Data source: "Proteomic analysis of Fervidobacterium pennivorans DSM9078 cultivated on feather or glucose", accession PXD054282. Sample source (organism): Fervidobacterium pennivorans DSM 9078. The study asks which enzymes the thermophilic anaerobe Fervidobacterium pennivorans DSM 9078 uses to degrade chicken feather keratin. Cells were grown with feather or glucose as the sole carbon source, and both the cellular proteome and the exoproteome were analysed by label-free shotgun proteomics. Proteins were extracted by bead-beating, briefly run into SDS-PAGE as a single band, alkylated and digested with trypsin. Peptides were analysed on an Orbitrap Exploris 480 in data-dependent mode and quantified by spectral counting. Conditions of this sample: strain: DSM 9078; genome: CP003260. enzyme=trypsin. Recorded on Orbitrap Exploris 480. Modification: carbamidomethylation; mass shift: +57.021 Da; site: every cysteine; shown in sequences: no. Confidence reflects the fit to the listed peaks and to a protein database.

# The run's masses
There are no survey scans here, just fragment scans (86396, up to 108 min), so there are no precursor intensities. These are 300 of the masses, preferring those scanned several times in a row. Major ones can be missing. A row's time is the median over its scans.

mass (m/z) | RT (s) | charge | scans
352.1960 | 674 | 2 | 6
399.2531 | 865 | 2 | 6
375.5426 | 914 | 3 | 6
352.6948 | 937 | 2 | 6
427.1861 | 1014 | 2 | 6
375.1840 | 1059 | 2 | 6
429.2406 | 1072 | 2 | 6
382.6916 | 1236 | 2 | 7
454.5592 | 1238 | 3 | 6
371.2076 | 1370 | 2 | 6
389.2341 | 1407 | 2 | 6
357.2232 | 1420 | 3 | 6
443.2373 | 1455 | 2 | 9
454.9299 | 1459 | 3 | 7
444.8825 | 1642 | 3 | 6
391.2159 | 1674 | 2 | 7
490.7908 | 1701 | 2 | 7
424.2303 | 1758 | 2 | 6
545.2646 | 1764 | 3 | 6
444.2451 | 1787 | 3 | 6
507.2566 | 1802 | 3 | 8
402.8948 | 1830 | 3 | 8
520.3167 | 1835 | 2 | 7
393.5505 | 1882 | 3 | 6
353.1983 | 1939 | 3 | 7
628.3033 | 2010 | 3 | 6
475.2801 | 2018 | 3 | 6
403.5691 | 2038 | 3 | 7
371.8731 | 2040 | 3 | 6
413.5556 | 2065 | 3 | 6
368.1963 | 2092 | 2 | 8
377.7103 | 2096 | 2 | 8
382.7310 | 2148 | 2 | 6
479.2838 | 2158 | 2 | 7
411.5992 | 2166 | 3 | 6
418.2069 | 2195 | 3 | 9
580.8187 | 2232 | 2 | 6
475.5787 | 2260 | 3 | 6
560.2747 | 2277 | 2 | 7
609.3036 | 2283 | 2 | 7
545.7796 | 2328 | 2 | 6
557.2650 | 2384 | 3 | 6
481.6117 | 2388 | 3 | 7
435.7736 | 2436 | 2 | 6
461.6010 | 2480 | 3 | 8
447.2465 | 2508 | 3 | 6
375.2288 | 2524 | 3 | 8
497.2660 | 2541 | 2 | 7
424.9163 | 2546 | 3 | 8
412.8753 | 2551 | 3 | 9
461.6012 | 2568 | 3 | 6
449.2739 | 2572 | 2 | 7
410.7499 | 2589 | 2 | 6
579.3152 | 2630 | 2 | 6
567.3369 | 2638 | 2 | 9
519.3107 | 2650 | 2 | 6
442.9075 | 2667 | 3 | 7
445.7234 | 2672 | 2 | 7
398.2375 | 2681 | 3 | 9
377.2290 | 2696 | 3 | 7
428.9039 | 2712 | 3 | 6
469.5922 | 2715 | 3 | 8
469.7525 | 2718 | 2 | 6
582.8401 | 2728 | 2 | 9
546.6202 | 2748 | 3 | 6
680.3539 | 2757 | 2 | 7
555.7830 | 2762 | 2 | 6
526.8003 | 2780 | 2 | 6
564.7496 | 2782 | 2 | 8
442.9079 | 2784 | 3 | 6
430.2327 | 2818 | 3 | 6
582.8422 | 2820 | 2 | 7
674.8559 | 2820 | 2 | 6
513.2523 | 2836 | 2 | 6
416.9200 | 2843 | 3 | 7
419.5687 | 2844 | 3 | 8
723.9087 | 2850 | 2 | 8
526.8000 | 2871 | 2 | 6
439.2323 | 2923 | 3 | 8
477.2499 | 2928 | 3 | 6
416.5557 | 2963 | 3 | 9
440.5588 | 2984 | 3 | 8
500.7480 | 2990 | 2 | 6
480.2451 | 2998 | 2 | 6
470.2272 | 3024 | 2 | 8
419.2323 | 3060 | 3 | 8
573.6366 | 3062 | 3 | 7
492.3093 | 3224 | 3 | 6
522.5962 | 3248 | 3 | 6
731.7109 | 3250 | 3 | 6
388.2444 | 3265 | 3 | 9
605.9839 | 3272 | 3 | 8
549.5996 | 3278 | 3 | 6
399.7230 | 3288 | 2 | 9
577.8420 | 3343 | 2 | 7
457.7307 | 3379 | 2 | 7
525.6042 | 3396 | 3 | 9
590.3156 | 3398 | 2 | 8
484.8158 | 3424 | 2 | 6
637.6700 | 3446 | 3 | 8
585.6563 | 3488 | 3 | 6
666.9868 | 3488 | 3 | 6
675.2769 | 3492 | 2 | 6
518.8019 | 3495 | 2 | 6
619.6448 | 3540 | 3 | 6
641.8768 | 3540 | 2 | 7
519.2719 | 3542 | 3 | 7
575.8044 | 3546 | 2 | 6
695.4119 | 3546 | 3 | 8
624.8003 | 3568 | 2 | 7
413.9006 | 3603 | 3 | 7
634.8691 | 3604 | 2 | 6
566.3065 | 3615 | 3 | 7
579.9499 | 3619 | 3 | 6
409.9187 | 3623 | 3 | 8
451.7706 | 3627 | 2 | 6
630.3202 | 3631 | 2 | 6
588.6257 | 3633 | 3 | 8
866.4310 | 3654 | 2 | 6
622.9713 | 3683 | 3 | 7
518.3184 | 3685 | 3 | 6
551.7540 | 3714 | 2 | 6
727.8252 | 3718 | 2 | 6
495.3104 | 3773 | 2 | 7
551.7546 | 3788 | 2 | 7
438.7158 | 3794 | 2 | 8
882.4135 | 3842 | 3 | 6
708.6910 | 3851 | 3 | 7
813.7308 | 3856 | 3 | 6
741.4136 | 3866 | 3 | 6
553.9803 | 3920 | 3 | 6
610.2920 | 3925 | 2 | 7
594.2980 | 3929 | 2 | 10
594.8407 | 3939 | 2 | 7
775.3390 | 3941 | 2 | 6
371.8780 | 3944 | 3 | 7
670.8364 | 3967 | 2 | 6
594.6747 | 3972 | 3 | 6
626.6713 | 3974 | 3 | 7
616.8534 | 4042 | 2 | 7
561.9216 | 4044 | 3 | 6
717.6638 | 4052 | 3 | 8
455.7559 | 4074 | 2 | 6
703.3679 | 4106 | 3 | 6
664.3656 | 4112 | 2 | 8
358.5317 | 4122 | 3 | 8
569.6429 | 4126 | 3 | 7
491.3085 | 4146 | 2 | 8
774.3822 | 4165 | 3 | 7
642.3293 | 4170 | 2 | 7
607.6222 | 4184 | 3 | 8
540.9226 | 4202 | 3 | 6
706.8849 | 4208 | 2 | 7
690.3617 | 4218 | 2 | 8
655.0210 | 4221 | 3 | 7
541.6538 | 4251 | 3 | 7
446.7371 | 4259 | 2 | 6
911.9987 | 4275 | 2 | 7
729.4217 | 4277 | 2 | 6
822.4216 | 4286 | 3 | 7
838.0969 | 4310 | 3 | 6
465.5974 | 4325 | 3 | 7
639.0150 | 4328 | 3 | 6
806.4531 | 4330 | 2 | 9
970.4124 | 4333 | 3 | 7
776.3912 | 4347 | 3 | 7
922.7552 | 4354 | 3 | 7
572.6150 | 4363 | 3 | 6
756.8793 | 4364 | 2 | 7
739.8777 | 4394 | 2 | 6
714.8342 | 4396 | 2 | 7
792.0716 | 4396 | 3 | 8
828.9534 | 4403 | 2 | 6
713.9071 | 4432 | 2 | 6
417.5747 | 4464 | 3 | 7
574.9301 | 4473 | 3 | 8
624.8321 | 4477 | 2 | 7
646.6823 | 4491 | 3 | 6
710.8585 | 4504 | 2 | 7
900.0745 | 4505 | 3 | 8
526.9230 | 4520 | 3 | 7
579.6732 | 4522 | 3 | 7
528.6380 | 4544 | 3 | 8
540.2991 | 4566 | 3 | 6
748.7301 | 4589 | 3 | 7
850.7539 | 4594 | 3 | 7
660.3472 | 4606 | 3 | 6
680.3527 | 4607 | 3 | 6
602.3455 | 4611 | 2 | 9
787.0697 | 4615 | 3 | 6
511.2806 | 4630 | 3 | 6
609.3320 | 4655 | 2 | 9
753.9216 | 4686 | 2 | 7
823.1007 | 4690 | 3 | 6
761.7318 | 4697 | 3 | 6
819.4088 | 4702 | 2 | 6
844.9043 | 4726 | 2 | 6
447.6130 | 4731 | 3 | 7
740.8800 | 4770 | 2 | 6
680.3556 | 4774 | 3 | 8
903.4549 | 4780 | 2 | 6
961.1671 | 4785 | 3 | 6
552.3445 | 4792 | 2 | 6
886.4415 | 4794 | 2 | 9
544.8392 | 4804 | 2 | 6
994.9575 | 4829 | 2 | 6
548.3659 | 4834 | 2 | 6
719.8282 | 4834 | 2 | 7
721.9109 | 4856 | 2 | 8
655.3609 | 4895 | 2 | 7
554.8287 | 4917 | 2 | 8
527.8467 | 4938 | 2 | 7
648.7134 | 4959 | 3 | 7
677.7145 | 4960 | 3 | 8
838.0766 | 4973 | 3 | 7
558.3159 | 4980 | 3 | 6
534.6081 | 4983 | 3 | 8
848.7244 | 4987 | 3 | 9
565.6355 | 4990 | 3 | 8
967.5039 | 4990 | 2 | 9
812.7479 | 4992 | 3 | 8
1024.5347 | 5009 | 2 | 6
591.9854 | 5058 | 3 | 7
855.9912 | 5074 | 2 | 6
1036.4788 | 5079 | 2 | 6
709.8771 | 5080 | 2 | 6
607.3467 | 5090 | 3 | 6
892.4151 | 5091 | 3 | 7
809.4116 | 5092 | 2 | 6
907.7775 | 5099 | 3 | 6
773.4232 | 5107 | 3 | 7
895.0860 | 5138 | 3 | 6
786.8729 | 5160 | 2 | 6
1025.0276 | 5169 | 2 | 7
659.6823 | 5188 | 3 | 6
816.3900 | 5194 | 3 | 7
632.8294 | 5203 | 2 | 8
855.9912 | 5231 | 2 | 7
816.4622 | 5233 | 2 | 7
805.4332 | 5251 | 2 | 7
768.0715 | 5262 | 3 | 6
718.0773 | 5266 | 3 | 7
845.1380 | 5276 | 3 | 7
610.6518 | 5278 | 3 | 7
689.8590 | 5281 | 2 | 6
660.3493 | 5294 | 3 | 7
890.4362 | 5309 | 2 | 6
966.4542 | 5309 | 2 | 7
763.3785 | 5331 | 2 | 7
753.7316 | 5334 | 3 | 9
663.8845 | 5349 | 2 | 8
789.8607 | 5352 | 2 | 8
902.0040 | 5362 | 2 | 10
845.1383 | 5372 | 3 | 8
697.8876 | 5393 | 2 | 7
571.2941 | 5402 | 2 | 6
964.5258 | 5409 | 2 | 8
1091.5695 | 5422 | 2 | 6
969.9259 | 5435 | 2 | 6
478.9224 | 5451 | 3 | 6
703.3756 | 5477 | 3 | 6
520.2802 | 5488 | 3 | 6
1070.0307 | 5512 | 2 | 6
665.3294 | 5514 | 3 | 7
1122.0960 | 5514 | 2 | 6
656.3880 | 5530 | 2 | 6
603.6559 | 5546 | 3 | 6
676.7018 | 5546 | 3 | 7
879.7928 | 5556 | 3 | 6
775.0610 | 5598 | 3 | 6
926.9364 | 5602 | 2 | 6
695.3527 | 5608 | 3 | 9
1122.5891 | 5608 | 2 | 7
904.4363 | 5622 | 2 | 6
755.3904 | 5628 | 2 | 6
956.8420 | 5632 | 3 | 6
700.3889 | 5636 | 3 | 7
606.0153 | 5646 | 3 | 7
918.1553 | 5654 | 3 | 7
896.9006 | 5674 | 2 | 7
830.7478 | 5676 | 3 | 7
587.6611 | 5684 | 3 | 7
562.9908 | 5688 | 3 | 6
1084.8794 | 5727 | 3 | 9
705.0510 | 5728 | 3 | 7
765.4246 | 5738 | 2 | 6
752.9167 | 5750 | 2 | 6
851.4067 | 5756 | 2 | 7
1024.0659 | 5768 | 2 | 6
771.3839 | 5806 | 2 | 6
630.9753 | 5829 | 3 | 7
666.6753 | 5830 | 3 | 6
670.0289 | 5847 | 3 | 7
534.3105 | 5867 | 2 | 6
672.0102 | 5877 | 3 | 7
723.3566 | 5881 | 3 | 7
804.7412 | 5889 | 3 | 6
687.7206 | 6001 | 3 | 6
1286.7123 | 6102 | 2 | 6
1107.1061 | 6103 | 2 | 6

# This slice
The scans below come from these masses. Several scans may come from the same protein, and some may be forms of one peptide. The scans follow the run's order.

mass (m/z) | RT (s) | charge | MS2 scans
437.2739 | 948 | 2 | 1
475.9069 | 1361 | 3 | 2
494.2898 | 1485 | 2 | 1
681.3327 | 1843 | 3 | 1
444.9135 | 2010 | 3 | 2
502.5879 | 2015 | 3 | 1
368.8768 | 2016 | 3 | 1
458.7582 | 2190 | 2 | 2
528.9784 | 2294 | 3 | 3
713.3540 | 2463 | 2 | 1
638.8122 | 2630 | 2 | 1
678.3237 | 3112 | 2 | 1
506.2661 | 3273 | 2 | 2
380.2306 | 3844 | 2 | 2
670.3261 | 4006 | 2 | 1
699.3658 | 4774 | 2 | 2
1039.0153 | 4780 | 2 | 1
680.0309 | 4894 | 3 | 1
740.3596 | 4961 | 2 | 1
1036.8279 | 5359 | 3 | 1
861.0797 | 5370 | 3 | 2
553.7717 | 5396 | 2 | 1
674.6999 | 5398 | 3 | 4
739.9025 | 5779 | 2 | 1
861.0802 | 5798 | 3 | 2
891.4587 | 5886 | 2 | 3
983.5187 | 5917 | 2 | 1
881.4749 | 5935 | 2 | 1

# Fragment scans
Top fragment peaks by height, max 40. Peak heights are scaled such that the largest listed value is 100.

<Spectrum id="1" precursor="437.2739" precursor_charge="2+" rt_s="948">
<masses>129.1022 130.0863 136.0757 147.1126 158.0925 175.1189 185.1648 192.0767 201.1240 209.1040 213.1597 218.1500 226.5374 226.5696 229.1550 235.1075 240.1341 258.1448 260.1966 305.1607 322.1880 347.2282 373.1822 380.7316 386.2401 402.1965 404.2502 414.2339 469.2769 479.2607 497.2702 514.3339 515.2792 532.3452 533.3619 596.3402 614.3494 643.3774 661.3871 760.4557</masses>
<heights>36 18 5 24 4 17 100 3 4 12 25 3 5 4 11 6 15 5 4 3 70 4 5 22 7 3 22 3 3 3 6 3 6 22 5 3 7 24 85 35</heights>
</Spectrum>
Match: LVEKGSLK - 99%
Peak annotations: 185.1648 is a(2), 661.3871 is y(6), 322.1880 is y(6)-H2O++, 129.1022 is y(1)-H2O, 760.4557 is y(7), 213.1597 is b(2), 147.1126 is y(1), 643.3774 is y(6)-H2O, 532.3452 is y(5), 380.7316 is y(7)++, 404.2502 is y(4), 130.0863 is y(1)-NH3, 240.1341 is int(EK-H2O), 386.2401 is y(4)-H2O, 614.3494 is b(6), 258.1448 is int(EK), 347.2282 is y(3), 260.1966 is y(2), 201.1240 is int(SL), 402.1965 is int(EKGS), 514.3339 is y(5)-H2O, 414.2339 is int(VEKG), 596.3402 is b(6)-H2O

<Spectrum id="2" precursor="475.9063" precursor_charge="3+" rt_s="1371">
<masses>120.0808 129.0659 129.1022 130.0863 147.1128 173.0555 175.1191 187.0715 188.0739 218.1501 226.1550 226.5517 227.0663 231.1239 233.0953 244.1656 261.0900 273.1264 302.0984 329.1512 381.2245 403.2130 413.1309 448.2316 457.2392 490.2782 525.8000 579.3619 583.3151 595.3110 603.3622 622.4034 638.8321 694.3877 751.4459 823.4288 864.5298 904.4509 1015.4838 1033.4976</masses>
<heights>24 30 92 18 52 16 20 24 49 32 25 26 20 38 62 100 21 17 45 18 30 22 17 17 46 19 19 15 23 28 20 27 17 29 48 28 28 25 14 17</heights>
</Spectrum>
Match: MEDGEIELKHPK - 99%
Peak annotations: 244.1656 is y(2), 129.1022 is y(1)-H2O, 233.0953 is a(2), 147.1128 is y(1), 751.4459 is y(6), 302.0984 is int(EDG), 381.2245 is y(3), 864.5298 is y(7), 622.4034 is y(5), 226.1550 is y(2)-H2O, 583.3151 is y(10)++, 261.0900 is b(2), 525.8000 is y(9)++, 130.0863 is y(1)-NH3, 638.8321 is y(11)-H2O++

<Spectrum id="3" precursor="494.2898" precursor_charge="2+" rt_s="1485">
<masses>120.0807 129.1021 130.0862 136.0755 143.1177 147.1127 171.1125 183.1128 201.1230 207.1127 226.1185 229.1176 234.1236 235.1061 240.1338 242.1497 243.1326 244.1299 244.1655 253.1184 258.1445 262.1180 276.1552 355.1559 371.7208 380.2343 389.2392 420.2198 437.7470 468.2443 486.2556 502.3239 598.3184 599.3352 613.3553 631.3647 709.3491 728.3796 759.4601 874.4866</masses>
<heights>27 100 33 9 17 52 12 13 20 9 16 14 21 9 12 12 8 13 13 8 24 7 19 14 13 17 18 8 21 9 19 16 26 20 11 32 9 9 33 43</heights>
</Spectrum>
Match: LDKEILEK - 99%
Peak annotations: 129.1021 is y(1)-H2O, 147.1127 is y(1), 874.4866 is y(7), 130.0862 is y(1)-NH3, 759.4601 is y(6), 631.3647 is y(5), 258.1445 is y(2)-H2O, 437.7470 is y(7)++, 599.3352 is b(5), 201.1230 is a(2), 486.2556 is b(4), 276.1552 is y(2), 389.2392 is y(3), 380.2343 is y(6)++, 502.3239 is y(4), 229.1176 is b(2), 371.7208 is y(6)-NH3++, 244.1299 is int(DK), 613.3553 is y(5)-H2O, 468.2443 is b(4)-H2O, 243.1326 is int(EI)

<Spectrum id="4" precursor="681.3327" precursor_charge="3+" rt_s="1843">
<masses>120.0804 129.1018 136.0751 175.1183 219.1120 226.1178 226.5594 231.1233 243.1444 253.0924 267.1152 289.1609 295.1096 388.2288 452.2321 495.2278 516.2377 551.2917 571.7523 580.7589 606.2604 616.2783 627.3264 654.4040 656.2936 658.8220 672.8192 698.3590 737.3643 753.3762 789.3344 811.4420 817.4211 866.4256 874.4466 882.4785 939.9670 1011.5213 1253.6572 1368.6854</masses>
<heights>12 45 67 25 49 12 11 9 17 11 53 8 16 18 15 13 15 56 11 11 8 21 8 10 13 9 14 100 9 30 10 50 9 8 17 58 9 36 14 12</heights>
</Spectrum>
Match: YMNKHDGGKEALFYVNR - 99%
Peak annotations: 698.3590 is y(5), 136.0751 is Imm-Y, 882.4785 is y(7), 551.2917 is y(4), 267.1152 is a(2), 811.4420 is y(6), 1011.5213 is y(8), 753.3762 is y(13)++, 175.1183 is y(1), 616.2783 is b(11)++, 388.2288 is y(3), 243.1444 is int(NK), 874.4466 is y(15)++, 295.1096 is b(2), 516.2377 is b(9)++, 1253.6572 is y(11), 672.8192 is b(12)++, 656.2936 is b(5)-H2O, 495.2278 is int(NKHD), 1368.6854 is y(12), 120.0804 is Imm-F, 580.7589 is b(10)++, 571.7523 is b(10)-H2O++, 253.0924 is int(HD), 789.3344 is b(6), 939.9670 is y(16)++, 817.4211 is y(14)++, 289.1609 is y(2)

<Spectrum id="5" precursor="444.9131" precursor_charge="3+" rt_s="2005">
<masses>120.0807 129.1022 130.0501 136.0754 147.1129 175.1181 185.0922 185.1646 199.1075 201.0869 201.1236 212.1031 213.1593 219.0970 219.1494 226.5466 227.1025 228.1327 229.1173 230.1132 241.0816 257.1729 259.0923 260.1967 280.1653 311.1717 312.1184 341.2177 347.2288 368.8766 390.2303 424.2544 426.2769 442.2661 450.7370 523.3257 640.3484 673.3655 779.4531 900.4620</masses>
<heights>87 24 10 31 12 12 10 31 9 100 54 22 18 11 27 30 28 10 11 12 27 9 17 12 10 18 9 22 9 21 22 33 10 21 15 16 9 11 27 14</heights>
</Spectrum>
Match: DLPEVPEHIKR - 45% / DIPEVPEHIKR - 45%
Mass alone cannot separate the I and L versions.
Peak annotations (first sequence): 201.1236 is a(2), 779.4531 is y(6), 390.2303 is y(6)++, 368.8766 is y(9)+++, 175.1181 is y(1), 229.1173 is b(2)

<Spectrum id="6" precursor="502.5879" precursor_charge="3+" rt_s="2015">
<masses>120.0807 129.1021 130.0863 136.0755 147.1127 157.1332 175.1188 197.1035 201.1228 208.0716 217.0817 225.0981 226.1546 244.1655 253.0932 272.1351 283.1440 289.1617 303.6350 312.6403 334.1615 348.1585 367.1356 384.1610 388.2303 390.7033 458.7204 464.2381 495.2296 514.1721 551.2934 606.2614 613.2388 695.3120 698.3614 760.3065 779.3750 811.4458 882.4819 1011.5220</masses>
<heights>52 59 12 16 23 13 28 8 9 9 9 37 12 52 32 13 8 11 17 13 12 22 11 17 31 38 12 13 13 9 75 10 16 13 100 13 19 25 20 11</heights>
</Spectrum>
Compared with scan 4, this peptide measures about 536.23 Da lighter. Recurring here: scan 4's y(1), y(2), y(3), y(4), y(5), y(6), y(7) and y(8). Moved by the same mass, divided by the ion's charge: scan 4's b(6) to 253.0932 (b(2) here), b(10)++ to 312.6403 (b(6)++ here), b(11)++ to 348.1585 (b(7)++ here).
Match: HDGGKEALFYVNR - 99%
Peak annotations: 698.3614 is y(5), 551.2934 is y(4), 120.0807 is Imm-F, 225.0981 is a(2), 253.0932 is b(2), 388.2303 is y(3), 175.1188 is y(1), 811.4458 is y(6), 348.1585 is b(7)++, 882.4819 is y(7), 303.6350 is b(6)-H2O++, 136.0755 is Imm-Y, 695.3120 is b(7), 495.2296 is b(5), 272.1351 is y(2)-NH3, 312.6403 is b(6)++, 367.1356 is b(4), 1011.5220 is y(8), 289.1617 is y(2), 606.2614 is b(6)-H2O

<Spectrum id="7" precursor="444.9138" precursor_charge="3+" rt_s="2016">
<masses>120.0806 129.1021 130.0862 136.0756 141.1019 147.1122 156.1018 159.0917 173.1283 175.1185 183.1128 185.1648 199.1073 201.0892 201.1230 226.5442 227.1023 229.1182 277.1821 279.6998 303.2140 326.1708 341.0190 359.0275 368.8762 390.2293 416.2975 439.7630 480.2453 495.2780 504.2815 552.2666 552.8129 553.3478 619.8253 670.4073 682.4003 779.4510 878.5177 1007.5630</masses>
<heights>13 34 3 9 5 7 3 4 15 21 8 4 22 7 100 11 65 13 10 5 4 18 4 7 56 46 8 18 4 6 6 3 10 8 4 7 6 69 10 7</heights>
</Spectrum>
Match: DLPEVPEHIKR - 50% / DIPEVPEHIKR - 50%
Mass alone cannot separate the I and L versions.
Peak annotations (first sequence): 201.1230 is a(2), 779.4510 is y(6), 227.1023 is int(PE), 368.8762 is y(9)+++, 390.2293 is y(6)++, 199.1073 is int(PE-CO), 175.1185 is y(1), 326.1708 is b(3), 439.7630 is y(7)++, 229.1182 is b(2), 878.5177 is y(7), 552.8129 is y(9)++, 277.1821 is y(4)++, 416.2975 is y(3), 1007.5630 is y(8), 504.2815 is y(8)++, 682.4003 is y(5), 495.2780 is y(8)-H2O++, 303.2140 is y(2), 552.2666 is int(PEVPE)

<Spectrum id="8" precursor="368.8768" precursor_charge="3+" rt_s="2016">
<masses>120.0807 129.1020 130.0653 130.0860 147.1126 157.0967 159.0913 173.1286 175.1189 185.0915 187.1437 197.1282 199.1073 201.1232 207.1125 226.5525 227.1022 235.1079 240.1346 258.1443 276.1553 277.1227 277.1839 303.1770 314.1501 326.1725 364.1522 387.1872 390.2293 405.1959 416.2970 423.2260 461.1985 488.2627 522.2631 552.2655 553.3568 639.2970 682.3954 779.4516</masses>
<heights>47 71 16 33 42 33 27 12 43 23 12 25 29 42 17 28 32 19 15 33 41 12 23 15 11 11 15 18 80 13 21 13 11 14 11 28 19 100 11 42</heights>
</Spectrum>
Match: PEVPEHIKR - 99%
Peak annotations: 390.2293 is y(6)++, 175.1189 is y(1), 779.4516 is y(6), 227.1022 is b(2), 199.1073 is a(2), 552.2655 is b(5), 277.1839 is y(4)++, 416.2970 is y(3), 553.3568 is y(4), 423.2260 is b(4), 682.3954 is y(5), 326.1725 is b(3)

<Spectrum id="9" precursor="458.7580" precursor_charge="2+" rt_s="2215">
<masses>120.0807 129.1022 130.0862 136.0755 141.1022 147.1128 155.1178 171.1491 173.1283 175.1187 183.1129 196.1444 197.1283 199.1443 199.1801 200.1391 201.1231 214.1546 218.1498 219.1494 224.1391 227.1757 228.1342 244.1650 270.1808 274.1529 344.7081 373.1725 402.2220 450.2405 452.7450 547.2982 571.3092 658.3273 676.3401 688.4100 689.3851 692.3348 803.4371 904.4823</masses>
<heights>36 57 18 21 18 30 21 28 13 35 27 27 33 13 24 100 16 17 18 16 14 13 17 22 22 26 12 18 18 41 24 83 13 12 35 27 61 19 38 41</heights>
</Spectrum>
Match: NLGSIDVAK - 60%
Peak annotations: 200.1391 is a(2), 689.3851 is y(7), 129.1022 is y(1)-H2O, 450.2405 is precursor-NH3++, 147.1128 is y(1), 218.1498 is y(2), 373.1725 is int(GSID), 130.0862 is y(1)-NH3, 228.1342 is b(2), 201.1231 is y(2)-NH3

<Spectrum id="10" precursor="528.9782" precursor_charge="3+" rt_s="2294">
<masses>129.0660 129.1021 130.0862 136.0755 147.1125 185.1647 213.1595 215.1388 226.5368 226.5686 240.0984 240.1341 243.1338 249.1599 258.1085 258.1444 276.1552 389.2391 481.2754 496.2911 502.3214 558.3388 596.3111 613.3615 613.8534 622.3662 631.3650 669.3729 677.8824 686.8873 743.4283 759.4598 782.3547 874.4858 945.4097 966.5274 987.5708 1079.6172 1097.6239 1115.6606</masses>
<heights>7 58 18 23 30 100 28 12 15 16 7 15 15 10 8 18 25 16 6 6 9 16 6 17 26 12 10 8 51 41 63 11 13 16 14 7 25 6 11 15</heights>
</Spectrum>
Against scan 3, the neutral mass is about 597.35 Da heavier. The peaks in common include that scan's y(1), y(2), y(3), y(4), y(5), y(6) and y(7).
Match: VLEQKLDKEILEK - 99%
Peak annotations: 185.1647 is a(2), 743.4283 is y(12)++, 129.1021 is y(1)-H2O, 677.8824 is y(11)-H2O++, 686.8873 is y(11)++, 147.1125 is y(1), 213.1595 is b(2), 613.8534 is y(10)-NH3++, 276.1552 is y(2), 987.5708 is y(8), 258.1444 is y(2)-H2O, 130.0862 is y(1)-NH3, 874.4858 is y(7), 389.2391 is y(3), 558.3388 is y(9)++, 1115.6606 is y(9), 243.1338 is int(LE), 622.3662 is y(10)++, 215.1388 is int(LE-CO), 759.4598 is y(6), 631.3650 is y(5), 502.3214 is y(4), 258.1085 is int(EQ), 240.0984 is int(EQ-H2O)

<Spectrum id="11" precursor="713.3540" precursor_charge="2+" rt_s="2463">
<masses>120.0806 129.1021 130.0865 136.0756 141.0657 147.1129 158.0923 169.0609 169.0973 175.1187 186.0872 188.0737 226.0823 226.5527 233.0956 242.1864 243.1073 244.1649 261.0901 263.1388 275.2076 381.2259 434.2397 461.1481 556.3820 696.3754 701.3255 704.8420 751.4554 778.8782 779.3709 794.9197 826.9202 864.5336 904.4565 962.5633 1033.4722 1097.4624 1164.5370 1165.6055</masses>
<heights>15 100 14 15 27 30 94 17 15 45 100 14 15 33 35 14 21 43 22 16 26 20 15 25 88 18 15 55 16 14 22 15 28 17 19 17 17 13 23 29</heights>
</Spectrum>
The same neutral mass as scan 2, at another charge, but 18 min later. Recurring here: that scan's b(2), y(1), y(2), y(3), y(6) and y(7).
Match: MEDGEIELKHPK - 99%
Peak annotations: 129.1021 is y(1)-H2O, 704.8420 is precursor-NH3++, 244.1649 is y(2), 233.0956 is a(2), 147.1129 is y(1), 1165.6055 is y(10), 1164.5370 is b(10)-H2O, 261.0901 is b(2), 381.2259 is y(3), 864.5336 is y(7), 751.4554 is y(6), 130.0865 is y(1)-NH3

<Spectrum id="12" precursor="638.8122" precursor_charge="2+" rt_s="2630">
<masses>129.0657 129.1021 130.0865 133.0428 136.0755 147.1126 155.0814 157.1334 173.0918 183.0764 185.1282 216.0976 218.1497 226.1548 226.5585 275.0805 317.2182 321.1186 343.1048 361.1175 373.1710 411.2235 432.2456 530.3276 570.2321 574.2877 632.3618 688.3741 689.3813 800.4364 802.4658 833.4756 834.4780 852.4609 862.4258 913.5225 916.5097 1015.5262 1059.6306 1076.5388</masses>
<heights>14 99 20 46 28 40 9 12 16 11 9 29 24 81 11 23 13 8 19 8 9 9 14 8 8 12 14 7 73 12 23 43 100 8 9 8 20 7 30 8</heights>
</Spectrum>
Match: EACNLGSIDVAK - 99%
Peak annotations: 129.1021 is y(1)-H2O, 689.3813 is y(7), 133.0428 is Imm-C(cam), 147.1126 is y(1), 218.1497 is y(2), 802.4658 is y(8), 916.5097 is y(9), 130.0865 is y(1)-NH3, 343.1048 is b(3)-H2O, 173.0918 is a(2), 432.2456 is y(4), 632.3618 is y(6), 317.2182 is y(3), 574.2877 is y(11)++, 183.0764 is b(2)-H2O, 373.1710 is int(GSID), 570.2321 is b(5)-H2O, 1076.5388 is y(10), 361.1175 is b(3)

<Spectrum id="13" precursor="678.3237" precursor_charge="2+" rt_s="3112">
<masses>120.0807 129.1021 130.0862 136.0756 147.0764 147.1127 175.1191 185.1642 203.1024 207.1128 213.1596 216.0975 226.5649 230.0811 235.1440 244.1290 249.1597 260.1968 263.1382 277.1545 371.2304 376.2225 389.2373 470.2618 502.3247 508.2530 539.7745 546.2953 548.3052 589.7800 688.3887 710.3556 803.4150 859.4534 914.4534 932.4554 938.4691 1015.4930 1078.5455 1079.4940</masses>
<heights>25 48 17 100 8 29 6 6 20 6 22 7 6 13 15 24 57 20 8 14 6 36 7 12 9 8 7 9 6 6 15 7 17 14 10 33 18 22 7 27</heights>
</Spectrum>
Match: LYM(ox)EDGEIELK - 99%
Peak annotations: 136.0756 is Imm-Y, 249.1597 is a(2), 129.1021 is y(1)-H2O, 932.4554 is y(8), 147.1127 is y(1), 1079.4940 is y(9), 1015.4930 is y(9)-CH4SO, 260.1968 is y(2), 803.4150 is y(7), 130.0862 is y(1)-NH3, 688.3887 is y(6), 277.1545 is b(2), 914.4534 is y(8)-H2O, 502.3247 is y(4), 389.2373 is y(3), 371.2304 is y(3)-H2O

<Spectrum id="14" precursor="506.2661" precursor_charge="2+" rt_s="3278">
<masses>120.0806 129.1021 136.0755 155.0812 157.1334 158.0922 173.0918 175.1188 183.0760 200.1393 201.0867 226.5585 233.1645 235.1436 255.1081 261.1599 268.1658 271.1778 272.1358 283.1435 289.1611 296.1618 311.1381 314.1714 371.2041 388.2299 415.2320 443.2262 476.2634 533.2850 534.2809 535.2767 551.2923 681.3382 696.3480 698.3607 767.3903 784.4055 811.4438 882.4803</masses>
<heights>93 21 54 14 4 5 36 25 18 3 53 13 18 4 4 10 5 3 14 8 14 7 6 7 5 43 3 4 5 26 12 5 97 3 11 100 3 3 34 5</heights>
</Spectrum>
Compared with scan 6, this peptide measures about 494.22 Da lighter. The peaks in common include that scan's y(1), y(2), y(3), y(4), y(5), y(6) and y(7). Moved by the same mass: that scan's b(7) to 201.0867 (b(2) here).
Match: EALFYVNR - 99%
Peak annotations: 698.3607 is y(5), 551.2923 is y(4), 120.0806 is Imm-F, 136.0755 is Imm-Y, 201.0867 is b(2), 388.2299 is y(3), 173.0918 is a(2), 811.4438 is y(6), 175.1188 is y(1), 233.1645 is int(LF-CO), 183.0760 is b(2)-H2O, 289.1611 is y(2), 272.1358 is y(2)-NH3, 261.1599 is int(LF), 283.1435 is int(FY-CO), 314.1714 is b(3), 296.1618 is b(3)-H2O, 311.1381 is int(FY), 158.0922 is y(1)-NH3, 882.4803 is y(7), 371.2041 is y(3)-NH3, 443.2262 is b(4)-H2O, 681.3382 is y(5)-NH3
Apparently also in the isolation window: AKLLYGTAYGGMIR, charge 3, m/z 505.28; its peaks: 200.1393 is b(2), 476.2634 is y(4), 533.2850 is y(5), 696.3480 is y(6), 767.3903 is y(7)

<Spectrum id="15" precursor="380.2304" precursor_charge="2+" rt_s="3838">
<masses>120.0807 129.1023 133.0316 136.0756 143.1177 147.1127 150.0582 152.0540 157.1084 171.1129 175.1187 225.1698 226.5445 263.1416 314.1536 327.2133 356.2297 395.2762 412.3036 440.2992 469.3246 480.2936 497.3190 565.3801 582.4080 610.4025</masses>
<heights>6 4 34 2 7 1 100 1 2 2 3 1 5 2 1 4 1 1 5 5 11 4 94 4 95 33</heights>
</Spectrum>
Match: RIGLGIM - 95%
Peak annotations: 150.0582 is y(1), 582.4080 is a(6), 497.3190 is b(5), 610.4025 is b(6), 469.3246 is a(5), 143.1177 is int(IG-CO), 440.2992 is b(4), 412.3036 is a(4), 480.2936 is b(5)-NH3, 327.2133 is b(3), 171.1129 is int(IG), 263.1416 is y(2)

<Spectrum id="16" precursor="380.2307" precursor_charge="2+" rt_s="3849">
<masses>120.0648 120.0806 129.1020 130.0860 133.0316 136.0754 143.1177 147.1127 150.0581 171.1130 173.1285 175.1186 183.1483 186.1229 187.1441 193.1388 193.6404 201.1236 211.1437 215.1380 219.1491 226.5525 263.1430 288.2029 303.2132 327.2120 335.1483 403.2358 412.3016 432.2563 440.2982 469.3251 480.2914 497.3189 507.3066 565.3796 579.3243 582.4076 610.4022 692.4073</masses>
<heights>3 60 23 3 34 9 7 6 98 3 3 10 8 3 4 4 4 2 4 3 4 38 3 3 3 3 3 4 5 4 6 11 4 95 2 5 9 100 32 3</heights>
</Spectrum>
The same precursor as scan 15 and at about the same time. Recurring here: scan 15's b(3), b(4), b(5), b(6), y(1) and y(2).
Match: RIGLGIM - 90%
Peak annotations: 582.4076 is a(6), 150.0581 is y(1), 497.3189 is b(5), 610.4022 is b(6), 469.3251 is a(5), 440.2982 is b(4), 412.3016 is a(4), 480.2914 is b(5)-NH3, 263.1430 is y(2), 327.2120 is b(3)

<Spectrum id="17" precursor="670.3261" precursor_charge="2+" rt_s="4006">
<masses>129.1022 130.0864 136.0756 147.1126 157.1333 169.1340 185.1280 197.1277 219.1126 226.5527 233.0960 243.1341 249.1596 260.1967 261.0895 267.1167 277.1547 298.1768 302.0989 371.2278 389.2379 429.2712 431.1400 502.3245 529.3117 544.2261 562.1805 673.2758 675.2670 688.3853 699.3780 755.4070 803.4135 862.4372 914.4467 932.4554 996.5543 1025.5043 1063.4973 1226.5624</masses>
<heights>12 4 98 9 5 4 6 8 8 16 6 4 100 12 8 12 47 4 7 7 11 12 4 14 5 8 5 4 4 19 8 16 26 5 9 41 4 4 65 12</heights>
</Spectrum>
Against scan 13, the neutral mass is about 16.00 Da lighter. The peaks in common include scan 13's b(2), y(1), y(2), y(3), y(4), y(6), y(7) and y(8). Moved by the same mass: scan 13's y(9) to 1063.4973.
Match: LYMEDGEIELK - 99%
Peak annotations: 249.1596 is a(2), 136.0756 is Imm-Y, 1063.4973 is y(9), 277.1547 is b(2), 932.4554 is y(8), 803.4135 is y(7), 688.3853 is y(6), 502.3245 is y(4), 260.1967 is y(2), 1226.5624 is y(10), 129.1022 is y(1)-H2O, 389.2379 is y(3), 147.1126 is y(1), 914.4467 is y(8)-H2O, 261.0895 is int(ME), 302.0989 is int(EDG), 371.2278 is y(3)-H2O, 233.0960 is int(ME-CO), 243.1341 is int(EI), 130.0864 is y(1)-NH3, 431.1400 is int(EDGE)

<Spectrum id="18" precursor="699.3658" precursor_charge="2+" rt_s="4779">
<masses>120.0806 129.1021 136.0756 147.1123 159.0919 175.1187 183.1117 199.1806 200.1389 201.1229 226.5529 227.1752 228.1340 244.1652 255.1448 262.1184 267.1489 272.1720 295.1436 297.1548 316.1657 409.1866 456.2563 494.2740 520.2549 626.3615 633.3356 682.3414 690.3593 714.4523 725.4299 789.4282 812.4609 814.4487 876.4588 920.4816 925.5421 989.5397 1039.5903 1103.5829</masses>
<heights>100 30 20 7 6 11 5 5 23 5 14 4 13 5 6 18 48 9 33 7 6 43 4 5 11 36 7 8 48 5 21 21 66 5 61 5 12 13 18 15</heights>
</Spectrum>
Match: FFNISVGITM(ox)PR - 99%
Peak annotations: 120.0806 is Imm-F, 812.4609 is y(8)-CH4SO, 876.4588 is y(8), 267.1489 is a(2), 690.3593 is y(6), 409.1866 is b(3), 626.3615 is y(6)-CH4SO, 295.1436 is b(2), 200.1389 is int(NI-CO), 789.4282 is y(7), 725.4299 is y(7)-CH4SO, 1039.5903 is y(10)-CH4SO, 262.1184 is int(FN), 1103.5829 is y(10), 228.1340 is int(NI), 989.5397 is y(9), 925.5421 is y(9)-CH4SO, 175.1187 is y(1), 520.2549 is y(4), 272.1720 is y(2), 633.3356 is y(5), 255.1448 is y(2)-NH3, 183.1117 is int(IS-H2O), 201.1229 is int(IS), 456.2563 is y(4)-CH4SO

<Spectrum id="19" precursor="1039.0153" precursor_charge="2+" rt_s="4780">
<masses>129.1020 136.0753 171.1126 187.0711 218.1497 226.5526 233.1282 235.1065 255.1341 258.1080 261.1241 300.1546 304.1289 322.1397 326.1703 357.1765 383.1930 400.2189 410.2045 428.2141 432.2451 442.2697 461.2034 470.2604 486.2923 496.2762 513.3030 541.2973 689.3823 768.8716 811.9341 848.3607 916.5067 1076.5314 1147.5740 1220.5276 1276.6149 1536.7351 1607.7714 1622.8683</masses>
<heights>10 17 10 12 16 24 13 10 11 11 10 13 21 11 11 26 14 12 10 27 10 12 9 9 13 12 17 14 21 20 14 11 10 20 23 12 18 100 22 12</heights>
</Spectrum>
Against scan 12, the neutral mass is about 800.41 Da heavier. Shared peaks include that scan's y(2), y(4), y(7), y(9) and y(10).
Match: GEIGLAPYEACNLGSIDVAK - 99%
Peak annotations: 1536.7351 is y(14), 357.1765 is b(4), 1147.5740 is y(11), 1607.7714 is y(15), 689.3823 is y(7), 768.8716 is y(14)++, 1076.5314 is y(10), 1276.6149 is y(12), 513.3030 is a(6), 136.0753 is Imm-Y, 218.1497 is y(2), 541.2973 is b(6), 233.1282 is int(PY-CO), 300.1546 is b(3), 187.0711 is b(2), 432.2451 is y(4), 916.5067 is y(9), 171.1126 is int(IG), 261.1241 is int(PY), 129.1020 is y(1)-H2O, 461.2034 is int(APYE), 470.2604 is b(5)

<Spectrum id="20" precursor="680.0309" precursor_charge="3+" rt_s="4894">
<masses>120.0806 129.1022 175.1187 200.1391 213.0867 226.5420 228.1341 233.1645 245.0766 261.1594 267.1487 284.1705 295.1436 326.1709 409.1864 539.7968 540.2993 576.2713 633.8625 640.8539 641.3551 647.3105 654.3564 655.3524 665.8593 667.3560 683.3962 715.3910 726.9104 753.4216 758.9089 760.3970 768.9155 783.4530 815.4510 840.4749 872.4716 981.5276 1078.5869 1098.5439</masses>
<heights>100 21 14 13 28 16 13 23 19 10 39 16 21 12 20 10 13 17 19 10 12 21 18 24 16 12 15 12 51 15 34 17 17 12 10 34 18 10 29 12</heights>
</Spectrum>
Relative to scan 18, the neutral mass is about 640.35 Da heavier. The peaks in common include scan 18's b(2), b(3) and y(1).
Match: FFNISVGITM(ox)PREELLR - 90%
Peak annotations: 120.0806 is Imm-F, 726.9104 is y(13)-CH4SO++, 267.1487 is a(2), 840.4749 is y(15)-CH4SO++, 758.9089 is y(13)++, 295.1436 is b(2), 409.1864 is b(3), 633.8625 is y(11)-CH4SO++, 872.4716 is y(15)++, 665.8593 is y(11)++, 683.3962 is y(12)-CH4SO++, 175.1187 is y(1), 641.3551 is y(5)-H2O, 783.4530 is y(14)-CH4SO++, 715.3910 is y(12)++, 815.4510 is y(14)++

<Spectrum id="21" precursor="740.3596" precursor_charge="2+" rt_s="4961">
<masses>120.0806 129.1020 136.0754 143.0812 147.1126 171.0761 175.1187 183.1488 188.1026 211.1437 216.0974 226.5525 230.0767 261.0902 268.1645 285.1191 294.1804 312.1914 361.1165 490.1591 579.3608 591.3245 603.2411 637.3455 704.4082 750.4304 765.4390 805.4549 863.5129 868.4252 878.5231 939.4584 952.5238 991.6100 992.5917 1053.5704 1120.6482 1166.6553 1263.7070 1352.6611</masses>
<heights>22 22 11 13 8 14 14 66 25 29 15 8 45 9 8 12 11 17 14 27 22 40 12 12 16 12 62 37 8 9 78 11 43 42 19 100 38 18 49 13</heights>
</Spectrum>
Match: TGDPGLAFLSEMNK - 60%
Peak annotations: 120.0806 is Imm-F, 129.1020 is y(1)-H2O, 939.4584 is y(8), 868.4252 is y(7), 147.1126 is y(1)
Apparently also in the isolation window: NTPITFTLPYGVR, charge 2, m/z 739.90; its peaks: 175.1187 is y(1), 216.0974 is b(2), 591.3245 is y(5), 704.4082 is y(6), 805.4549 is y(7), 952.5238 is y(8), 1053.5704 is y(9), 1166.6553 is y(10), 1263.7070 is y(11)

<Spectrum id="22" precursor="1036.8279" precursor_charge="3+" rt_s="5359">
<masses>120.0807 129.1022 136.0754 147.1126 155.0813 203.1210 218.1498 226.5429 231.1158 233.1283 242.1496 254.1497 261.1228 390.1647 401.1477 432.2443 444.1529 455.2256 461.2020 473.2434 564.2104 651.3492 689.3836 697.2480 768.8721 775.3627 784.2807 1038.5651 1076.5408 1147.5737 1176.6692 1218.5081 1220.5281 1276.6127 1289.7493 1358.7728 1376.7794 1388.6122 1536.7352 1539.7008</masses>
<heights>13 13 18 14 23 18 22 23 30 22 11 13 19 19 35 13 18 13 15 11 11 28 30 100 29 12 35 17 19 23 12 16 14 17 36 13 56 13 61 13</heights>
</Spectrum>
Compared with scan 19, this peptide measures about 1031.45 Da heavier. The peaks in common include that scan's y(2), y(4), y(7), y(10), y(11), y(12), y(14) and y(14)++. Shifted by that mass: scan 19's b(2) to 1218.5081 (b(11) here), b(4) to 1388.6122 (b(13) here).
Match: MVIESTNPCGEIGLAPYEACNLGSIDVAK - 90%
Peak annotations: 1536.7352 is y(14), 689.3836 is y(7), 231.1158 is b(2), 768.8721 is y(14)++, 1147.5737 is y(11), 218.1498 is y(2), 1076.5408 is y(10), 390.1647 is int(PYE), 203.1210 is a(2), 444.1529 is int(PCGE), 136.0754 is Imm-Y, 1276.6127 is y(12), 1218.5081 is b(11), 461.2020 is int(APYE), 147.1126 is y(1), 1388.6122 is b(13), 455.2256 is b(4)-H2O, 432.2443 is y(4), 129.1022 is y(1)-H2O, 775.3627 is b(7), 242.1496 is int(GLA), 473.2434 is b(4)

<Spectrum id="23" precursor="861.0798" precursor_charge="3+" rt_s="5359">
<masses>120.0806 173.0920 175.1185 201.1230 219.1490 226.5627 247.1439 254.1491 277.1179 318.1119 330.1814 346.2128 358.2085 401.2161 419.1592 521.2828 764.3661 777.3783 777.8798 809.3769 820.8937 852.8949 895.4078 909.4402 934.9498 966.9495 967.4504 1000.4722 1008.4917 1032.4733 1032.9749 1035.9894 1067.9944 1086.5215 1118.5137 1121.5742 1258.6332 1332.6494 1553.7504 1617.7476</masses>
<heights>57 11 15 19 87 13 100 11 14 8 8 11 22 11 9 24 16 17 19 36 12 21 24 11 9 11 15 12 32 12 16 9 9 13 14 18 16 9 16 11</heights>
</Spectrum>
Match: VFVTAMDISPM(ox)DHLLMQDAFQR - 99%
Peak annotations: 247.1439 is b(2), 219.1490 is a(2), 120.0806 is Imm-F, 809.3769 is y(13)++, 1008.4917 is y(8), 521.2828 is y(4), 895.4078 is y(7), 852.8949 is y(14)++, 777.8798 is y(13)-CH4SO++ M+1, 201.1230 is int(VT), 1121.5742 is y(9), 777.3783 is y(13)-CH4SO++, 1032.9749 is y(17)++ M+1, 1553.7504 is y(13)-CH4SO, 1258.6332 is y(10), 764.3661 is b(7), 175.1185 is y(1), 967.4504 is y(16)++ M+1, 1118.5137 is y(19)++, 1000.4722 is y(17)-CH4SO++, 820.8937 is y(14)-CH4SO++, 1032.4733 is y(17)++, 346.2128 is b(3), 1617.7476 is y(13), 173.0920 is int(TA), 966.9495 is y(16)++, 909.4402 is b(16)++, 1035.9894 is y(18)-CH4SO++, 419.1592 is int(TAMD), 1067.9944 is y(18)++, 934.9498 is y(16)-CH4SO++, 318.1119 is int(AMD)

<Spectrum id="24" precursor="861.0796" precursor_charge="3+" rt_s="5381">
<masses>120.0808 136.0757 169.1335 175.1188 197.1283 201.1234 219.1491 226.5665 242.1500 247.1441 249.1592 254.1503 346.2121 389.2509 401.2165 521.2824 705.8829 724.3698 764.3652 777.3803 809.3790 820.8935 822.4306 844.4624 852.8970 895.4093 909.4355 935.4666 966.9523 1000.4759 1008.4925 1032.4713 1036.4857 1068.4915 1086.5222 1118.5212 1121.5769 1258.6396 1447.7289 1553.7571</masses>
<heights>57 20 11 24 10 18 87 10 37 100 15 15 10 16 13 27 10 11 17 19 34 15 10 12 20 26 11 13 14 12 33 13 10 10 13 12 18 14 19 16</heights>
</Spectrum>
Same precursor as scan 23 and at about the same time. The peaks in common include that scan's y(8), y(9), y(10), y(13)++, y(14)++, y(16)++, y(17)++ and y(19)++.
Match: VFVTAMDISPM(ox)DHLLMQDAFQR - 99%
Peak annotations: 247.1441 is b(2), 219.1491 is a(2), 120.0808 is Imm-F, 809.3790 is y(13)++, 1008.4925 is y(8), 521.2824 is y(4), 895.4093 is y(7), 175.1188 is y(1), 852.8970 is y(14)++, 777.3803 is y(13)-CH4SO++, 1121.5769 is y(9), 201.1234 is int(VT), 764.3652 is b(7), 1553.7571 is y(13)-CH4SO, 820.8935 is y(14)-CH4SO++, 966.9523 is y(16)++, 1258.6396 is y(10), 1032.4713 is y(17)++, 1000.4759 is y(17)-CH4SO++, 1118.5212 is y(19)++, 909.4355 is b(16)++, 346.2121 is b(3)

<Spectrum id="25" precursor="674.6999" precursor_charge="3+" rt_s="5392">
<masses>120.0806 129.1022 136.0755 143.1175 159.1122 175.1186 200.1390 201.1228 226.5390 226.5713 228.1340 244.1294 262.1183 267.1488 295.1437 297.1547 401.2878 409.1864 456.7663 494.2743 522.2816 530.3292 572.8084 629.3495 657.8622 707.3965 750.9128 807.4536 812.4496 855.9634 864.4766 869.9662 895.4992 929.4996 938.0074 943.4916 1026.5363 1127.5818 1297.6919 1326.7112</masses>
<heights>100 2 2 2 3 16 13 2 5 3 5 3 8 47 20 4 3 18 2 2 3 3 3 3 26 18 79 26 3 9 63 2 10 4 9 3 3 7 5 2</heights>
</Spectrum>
Against scan 20, this peptide measures about 15.99 Da lighter. Recurring here: scan 20's b(2), b(3) and y(1). Moved by the same mass, divided by the ion's charge: scan 20's y(11)++ to 657.8622, y(12)++ to 707.3965, y(13)++ to 750.9128, y(14)++ to 807.4536, y(15)++ to 864.4766.
Match: FFNISVGITMPREELLR - 99%
Peak annotations: 120.0806 is Imm-F, 750.9128 is y(13)++, 864.4766 is y(15)++, 267.1488 is a(2), 657.8622 is y(11)++, 807.4536 is y(14)++, 295.1437 is b(2), 707.3965 is y(12)++, 409.1864 is b(3), 175.1186 is y(1), 200.1390 is int(NI-CO), 895.4992 is y(7)-NH3, 855.9634 is y(15)-NH3++, 938.0074 is y(16)++, 262.1183 is int(FN), 1127.5818 is y(9)-NH3, 1297.6919 is y(11)-NH3, 228.1340 is int(NI), 929.4996 is y(16)-NH3++, 629.3495 is y(10)++, 522.2816 is y(8)++, 572.8084 is y(9)++, 401.2878 is y(3), 1026.5363 is y(8)-NH3, 244.1294 is int(SVG), 530.3292 is y(4), 201.1228 is int(IS), 456.7663 is y(7)++

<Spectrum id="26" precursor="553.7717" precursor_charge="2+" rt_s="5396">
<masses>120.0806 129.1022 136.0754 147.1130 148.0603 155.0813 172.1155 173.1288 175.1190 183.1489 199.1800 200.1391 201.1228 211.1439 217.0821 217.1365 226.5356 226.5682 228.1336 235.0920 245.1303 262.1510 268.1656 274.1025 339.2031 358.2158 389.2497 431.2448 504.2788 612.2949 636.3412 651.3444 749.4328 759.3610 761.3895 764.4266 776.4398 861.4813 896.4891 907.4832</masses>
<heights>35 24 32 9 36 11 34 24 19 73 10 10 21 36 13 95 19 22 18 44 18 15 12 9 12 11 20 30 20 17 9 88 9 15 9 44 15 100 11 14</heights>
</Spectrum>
Match: TGDPGLAFLSE - 99%
Peak annotations: 235.0920 is y(2), 148.0603 is y(1), 120.0806 is Imm-F, 612.2949 is b(7), 759.3610 is b(8), 217.0821 is y(2)-H2O, 274.1025 is b(3)

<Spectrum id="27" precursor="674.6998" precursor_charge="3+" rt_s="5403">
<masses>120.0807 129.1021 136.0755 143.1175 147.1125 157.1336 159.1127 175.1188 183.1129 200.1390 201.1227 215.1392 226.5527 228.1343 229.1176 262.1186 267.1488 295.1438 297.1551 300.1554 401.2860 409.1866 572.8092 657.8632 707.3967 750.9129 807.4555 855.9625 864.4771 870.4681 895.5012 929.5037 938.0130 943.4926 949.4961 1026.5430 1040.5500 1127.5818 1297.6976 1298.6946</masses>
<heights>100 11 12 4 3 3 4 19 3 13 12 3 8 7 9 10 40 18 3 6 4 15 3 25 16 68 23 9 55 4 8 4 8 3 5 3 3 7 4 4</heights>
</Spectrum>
The same precursor as scan 25 and at about the same time. Recurring here: scan 25's y(3), y(9)++, y(11)++, y(12)++, y(13)++, y(14)++, y(15)++ and y(16)++.
Match: FFNISVGITMPREELLR - 99%
Peak annotations: 120.0807 is Imm-F, 750.9129 is y(13)++, 864.4771 is y(15)++, 267.1488 is a(2), 657.8632 is y(11)++, 807.4555 is y(14)++, 175.1188 is y(1), 295.1438 is b(2), 707.3967 is y(12)++, 409.1866 is b(3), 200.1390 is int(NI-CO), 201.1227 is int(IS), 262.1186 is int(FN), 855.9625 is y(15)-NH3++, 938.0130 is y(16)++, 895.5012 is y(7)-NH3, 228.1343 is int(NI), 1127.5818 is y(9)-NH3, 1298.6946 is y(11)-NH3 M+1, 929.5037 is y(16)-NH3++, 1297.6976 is y(11)-NH3, 401.2860 is y(3), 1026.5430 is y(8)-NH3, 572.8092 is y(9)++, 215.1392 is int(IT), 183.1129 is int(IS-H2O)

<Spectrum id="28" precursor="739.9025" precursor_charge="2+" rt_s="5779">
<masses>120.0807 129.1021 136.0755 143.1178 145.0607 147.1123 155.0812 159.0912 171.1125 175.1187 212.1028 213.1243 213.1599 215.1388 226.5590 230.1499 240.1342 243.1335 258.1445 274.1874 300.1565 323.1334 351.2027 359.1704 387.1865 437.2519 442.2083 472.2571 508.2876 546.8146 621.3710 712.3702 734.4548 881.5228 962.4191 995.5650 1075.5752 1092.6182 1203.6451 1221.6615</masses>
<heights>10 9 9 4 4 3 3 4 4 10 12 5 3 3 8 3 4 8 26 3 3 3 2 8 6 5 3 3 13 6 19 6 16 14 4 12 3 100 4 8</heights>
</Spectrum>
Match: SGLEPNFLLAYVR - 99%
Peak annotations: 1092.6182 is y(9), 258.1445 is b(3), 621.3710 is y(5), 734.4548 is y(6), 881.5228 is y(7), 508.2876 is y(4), 212.1028 is int(PN), 995.5650 is y(8), 120.0807 is Imm-F, 175.1187 is y(1), 136.0755 is Imm-Y, 243.1335 is int(LE), 1221.6615 is y(10), 359.1704 is int(PNF), 387.1865 is b(4), 546.8146 is y(9)++, 437.2519 is y(3), 240.1342 is b(3)-H2O, 143.1178 is int(GL-CO), 145.0607 is b(2), 1203.6451 is y(10)-H2O, 171.1125 is int(GL), 472.2571 is int(PNFL), 215.1388 is int(LE-CO), 274.1874 is y(2), 300.1565 is int(GLE), 230.1499 is a(3)

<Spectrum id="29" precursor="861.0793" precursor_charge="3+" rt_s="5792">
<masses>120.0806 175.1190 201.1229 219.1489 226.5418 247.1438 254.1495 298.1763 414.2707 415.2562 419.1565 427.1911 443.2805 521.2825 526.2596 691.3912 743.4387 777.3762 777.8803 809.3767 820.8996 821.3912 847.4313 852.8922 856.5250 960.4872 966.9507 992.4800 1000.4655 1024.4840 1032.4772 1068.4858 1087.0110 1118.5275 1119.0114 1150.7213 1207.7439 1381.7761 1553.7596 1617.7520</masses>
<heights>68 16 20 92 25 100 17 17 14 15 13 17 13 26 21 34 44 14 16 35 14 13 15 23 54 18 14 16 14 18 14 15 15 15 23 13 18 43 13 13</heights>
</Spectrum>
The same precursor as scan 24, but 7 min later. A modification may sit on another residue here, which would move the fragments between the two sites. The peaks in common include that scan's b(2), y(1), y(4), y(13)++, y(14)++, y(16)++ and y(17)++.
Match: VFVTAMDISPMDHLLM(ox)QDAFQR - 90%
Peak annotations: 247.1438 is b(2), 219.1489 is a(2), 120.0806 is Imm-F, 809.3767 is y(13)++, 521.2825 is y(4), 852.8922 is y(14)++, 201.1229 is int(VT), 960.4872 is y(8)-CH4SO, 1024.4840 is y(8), 298.1763 is int(ISP), 777.8803 is y(13)-CH4SO++ M+1, 175.1190 is y(1), 1032.4772 is y(17)++, 777.3762 is y(13)-CH4SO++, 966.9507 is y(16)++, 820.8996 is y(14)-CH4SO++, 1000.4655 is y(17)-CH4SO++, 1617.7520 is y(13), 1553.7596 is y(13)-CH4SO, 419.1565 is int(TAMD)

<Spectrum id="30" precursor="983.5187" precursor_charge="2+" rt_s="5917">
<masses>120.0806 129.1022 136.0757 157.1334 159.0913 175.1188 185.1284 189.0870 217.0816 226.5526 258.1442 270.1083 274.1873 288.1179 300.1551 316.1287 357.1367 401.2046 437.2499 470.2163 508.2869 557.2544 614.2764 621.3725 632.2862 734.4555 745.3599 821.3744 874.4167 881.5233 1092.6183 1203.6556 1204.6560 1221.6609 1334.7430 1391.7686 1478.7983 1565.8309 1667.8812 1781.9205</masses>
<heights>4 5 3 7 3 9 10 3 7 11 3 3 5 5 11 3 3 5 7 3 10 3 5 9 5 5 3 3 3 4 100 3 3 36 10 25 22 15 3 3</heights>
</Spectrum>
Relative to scan 28, the neutral mass is about 487.23 Da heavier. Shared peaks include scan 28's y(2), y(3), y(4), y(5), y(6), y(7), y(9) and y(10). Moved by the same mass: scan 28's b(2) to 632.2862 (b(7) here), b(4) to 874.4167 (b(9) here).
Match: IADTSSGLEPNFLLAYVR - 99%
Peak annotations: 1092.6183 is y(9), 1221.6609 is y(10), 1391.7686 is y(12), 1478.7983 is y(13), 1565.8309 is y(14), 300.1551 is b(3), 508.2869 is y(4), 1334.7430 is y(11), 185.1284 is b(2), 175.1188 is y(1), 621.3725 is y(5), 157.1334 is a(2), 437.2499 is y(3), 217.0816 is int(DT), 632.2862 is b(7), 734.4555 is y(6), 274.1873 is y(2), 401.2046 is b(4), 614.2764 is b(7)-H2O, 288.1179 is int(ADT), 120.0806 is Imm-F, 881.5233 is y(7), 1204.6560 is y(10)-H2O M+1, 1203.6556 is y(10)-H2O, 270.1083 is int(ADT-H2O), 258.1442 is int(SGL), 1781.9205 is y(16), 874.4167 is b(9), 189.0870 is int(TS), 557.2544 is b(6)-H2O, 136.0757 is Imm-Y

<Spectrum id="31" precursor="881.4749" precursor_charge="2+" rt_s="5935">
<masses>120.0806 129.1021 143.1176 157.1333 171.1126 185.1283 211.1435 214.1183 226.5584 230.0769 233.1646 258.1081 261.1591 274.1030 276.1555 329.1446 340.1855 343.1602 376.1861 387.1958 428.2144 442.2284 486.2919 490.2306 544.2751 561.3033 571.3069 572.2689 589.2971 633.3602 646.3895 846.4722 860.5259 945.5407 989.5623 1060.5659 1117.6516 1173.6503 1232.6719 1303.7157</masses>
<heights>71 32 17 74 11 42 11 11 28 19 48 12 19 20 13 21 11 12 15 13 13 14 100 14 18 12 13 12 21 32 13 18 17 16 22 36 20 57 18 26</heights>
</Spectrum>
Match: FLDNVIDVNVFPLEK - 99%
Peak annotations: 486.2919 is y(4), 120.0806 is Imm-F, 1173.6503 is y(10), 233.1646 is a(2), 1060.5659 is y(9), 129.1021 is y(1)-H2O, 633.3602 is y(5), 589.2971 is b(5), 329.1446 is int(DNV), 230.0769 is int(DN), 261.1591 is b(2), 846.4722 is y(7), 945.5407 is y(8), 376.1861 is b(3), 442.2284 is int(LDNV), 490.2306 is b(4), 428.2144 is int(DVNV), 276.1555 is y(2), 561.3033 is a(5), 343.1602 is int(LDN), 572.2689 is b(5)-NH3, 340.1855 is int(PLE), 214.1183 is int(NV), 211.1435 is int(PL)

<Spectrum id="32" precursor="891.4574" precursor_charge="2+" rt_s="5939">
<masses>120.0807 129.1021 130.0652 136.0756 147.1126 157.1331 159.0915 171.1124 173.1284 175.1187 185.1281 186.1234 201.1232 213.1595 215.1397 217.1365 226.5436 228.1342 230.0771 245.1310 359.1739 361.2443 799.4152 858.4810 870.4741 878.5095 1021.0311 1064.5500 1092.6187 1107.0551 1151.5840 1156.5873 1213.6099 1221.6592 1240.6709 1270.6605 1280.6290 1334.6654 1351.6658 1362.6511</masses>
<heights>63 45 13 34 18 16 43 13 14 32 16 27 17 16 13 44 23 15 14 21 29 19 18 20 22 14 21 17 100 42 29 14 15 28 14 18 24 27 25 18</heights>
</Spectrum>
Against scan 30, the neutral mass is about 184.12 Da lighter. Recurring here: scan 30's y(1), y(9) and y(10).
Match: DTSSGLEPNFLLAYVR - 55%
Peak annotations: 1092.6187 is y(9), 120.0807 is Imm-F, 136.0756 is Imm-Y, 175.1187 is y(1), 359.1739 is int(PNF), 1221.6592 is y(10)

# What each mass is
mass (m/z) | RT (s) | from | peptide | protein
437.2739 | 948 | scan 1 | LVEKGSLK | Vitamin B12-dependent ribonucleotide reductase (H9UBS3)
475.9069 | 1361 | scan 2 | MEDGEIELKHPK | Vitamin B12-dependent ribonucleotide reductase (H9UBS3)
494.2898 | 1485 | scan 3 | LDKEILEK | Vitamin B12-dependent ribonucleotide reductase (H9UBS3)
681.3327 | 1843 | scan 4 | YMNKHDGGKEALFYVNR | Vitamin B12-dependent ribonucleotide reductase (H9UBS3)
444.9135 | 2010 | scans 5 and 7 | DLPEVPEHIKR (I or L uncertain) | Vitamin B12-dependent ribonucleotide reductase (H9UBS3)
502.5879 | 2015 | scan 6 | HDGGKEALFYVNR | Vitamin B12-dependent ribonucleotide reductase (H9UBS3)
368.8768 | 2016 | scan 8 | PEVPEHIKR | Vitamin B12-dependent ribonucleotide reductase (H9UBS3)
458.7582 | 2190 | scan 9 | NLGSIDVAK (uncertain) | Vitamin B12-dependent ribonucleotide reductase (H9UBS3), if the peptide is right
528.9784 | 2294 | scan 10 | VLEQKLDKEILEK | Vitamin B12-dependent ribonucleotide reductase (H9UBS3)
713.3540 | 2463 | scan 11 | MEDGEIELKHPK | Vitamin B12-dependent ribonucleotide reductase (H9UBS3)
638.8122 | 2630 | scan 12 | EACNLGSIDVAK | Vitamin B12-dependent ribonucleotide reductase (H9UBS3)
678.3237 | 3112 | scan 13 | LYM(ox)EDGEIELK | Vitamin B12-dependent ribonucleotide reductase (H9UBS3)
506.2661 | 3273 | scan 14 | EALFYVNR | Vitamin B12-dependent ribonucleotide reductase (H9UBS3)
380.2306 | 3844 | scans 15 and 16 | RIGLGIM | Vitamin B12-dependent ribonucleotide reductase (H9UBS3)
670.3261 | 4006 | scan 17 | LYMEDGEIELK | Vitamin B12-dependent ribonucleotide reductase (H9UBS3)
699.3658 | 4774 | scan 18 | FFNISVGITM(ox)PR | Vitamin B12-dependent ribonucleotide reductase (H9UBS3)
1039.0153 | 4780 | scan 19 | GEIGLAPYEACNLGSIDVAK | Vitamin B12-dependent ribonucleotide reductase (H9UBS3)
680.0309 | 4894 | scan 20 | FFNISVGITM(ox)PREELLR | Vitamin B12-dependent ribonucleotide reductase (H9UBS3)
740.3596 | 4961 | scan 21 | TGDPGLAFLSEMNK (uncertain) | Vitamin B12-dependent ribonucleotide reductase (H9UBS3), if the peptide is right
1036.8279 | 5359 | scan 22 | MVIESTNPCGEIGLAPYEACNLGSIDVAK | Vitamin B12-dependent ribonucleotide reductase (H9UBS3)
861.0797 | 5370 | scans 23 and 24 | VFVTAMDISPM(ox)DHLLMQDAFQR | Vitamin B12-dependent ribonucleotide reductase (H9UBS3)
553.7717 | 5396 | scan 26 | TGDPGLAFLSE | Vitamin B12-dependent ribonucleotide reductase (H9UBS3)
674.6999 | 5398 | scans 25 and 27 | FFNISVGITMPREELLR | Vitamin B12-dependent ribonucleotide reductase (H9UBS3)
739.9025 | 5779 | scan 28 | SGLEPNFLLAYVR | Vitamin B12-dependent ribonucleotide reductase (H9UBS3)
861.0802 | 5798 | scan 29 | VFVTAMDISPMDHLLM(ox)QDAFQR | Vitamin B12-dependent ribonucleotide reductase (H9UBS3)
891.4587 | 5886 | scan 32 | DTSSGLEPNFLLAYVR (uncertain) | Vitamin B12-dependent ribonucleotide reductase (H9UBS3), if the peptide is right
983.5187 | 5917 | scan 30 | IADTSSGLEPNFLLAYVR | Vitamin B12-dependent ribonucleotide reductase (H9UBS3)
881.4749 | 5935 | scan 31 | FLDNVIDVNVFPLEK | Vitamin B12-dependent ribonucleotide reductase (H9UBS3)

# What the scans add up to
- Scans 1, 2, 3, 4, 5, 6, 7, 8, 10, 11, 12, 13, 14, 15, 16, 17, 18, 19, 20, 22, 23, 24, 25, 26, 27, 28, 29, 30 and 31: 21 peptides of Vitamin B12-dependent ribonucleotide reductase (Ferpe_0850, H9UBS3). These scans cover residues 249-279, 302-312, 323-351, 373-387, 397-403, 506-553 and 558-598 of its 844 residues. Scans 9, 21 and 32 may belong here too.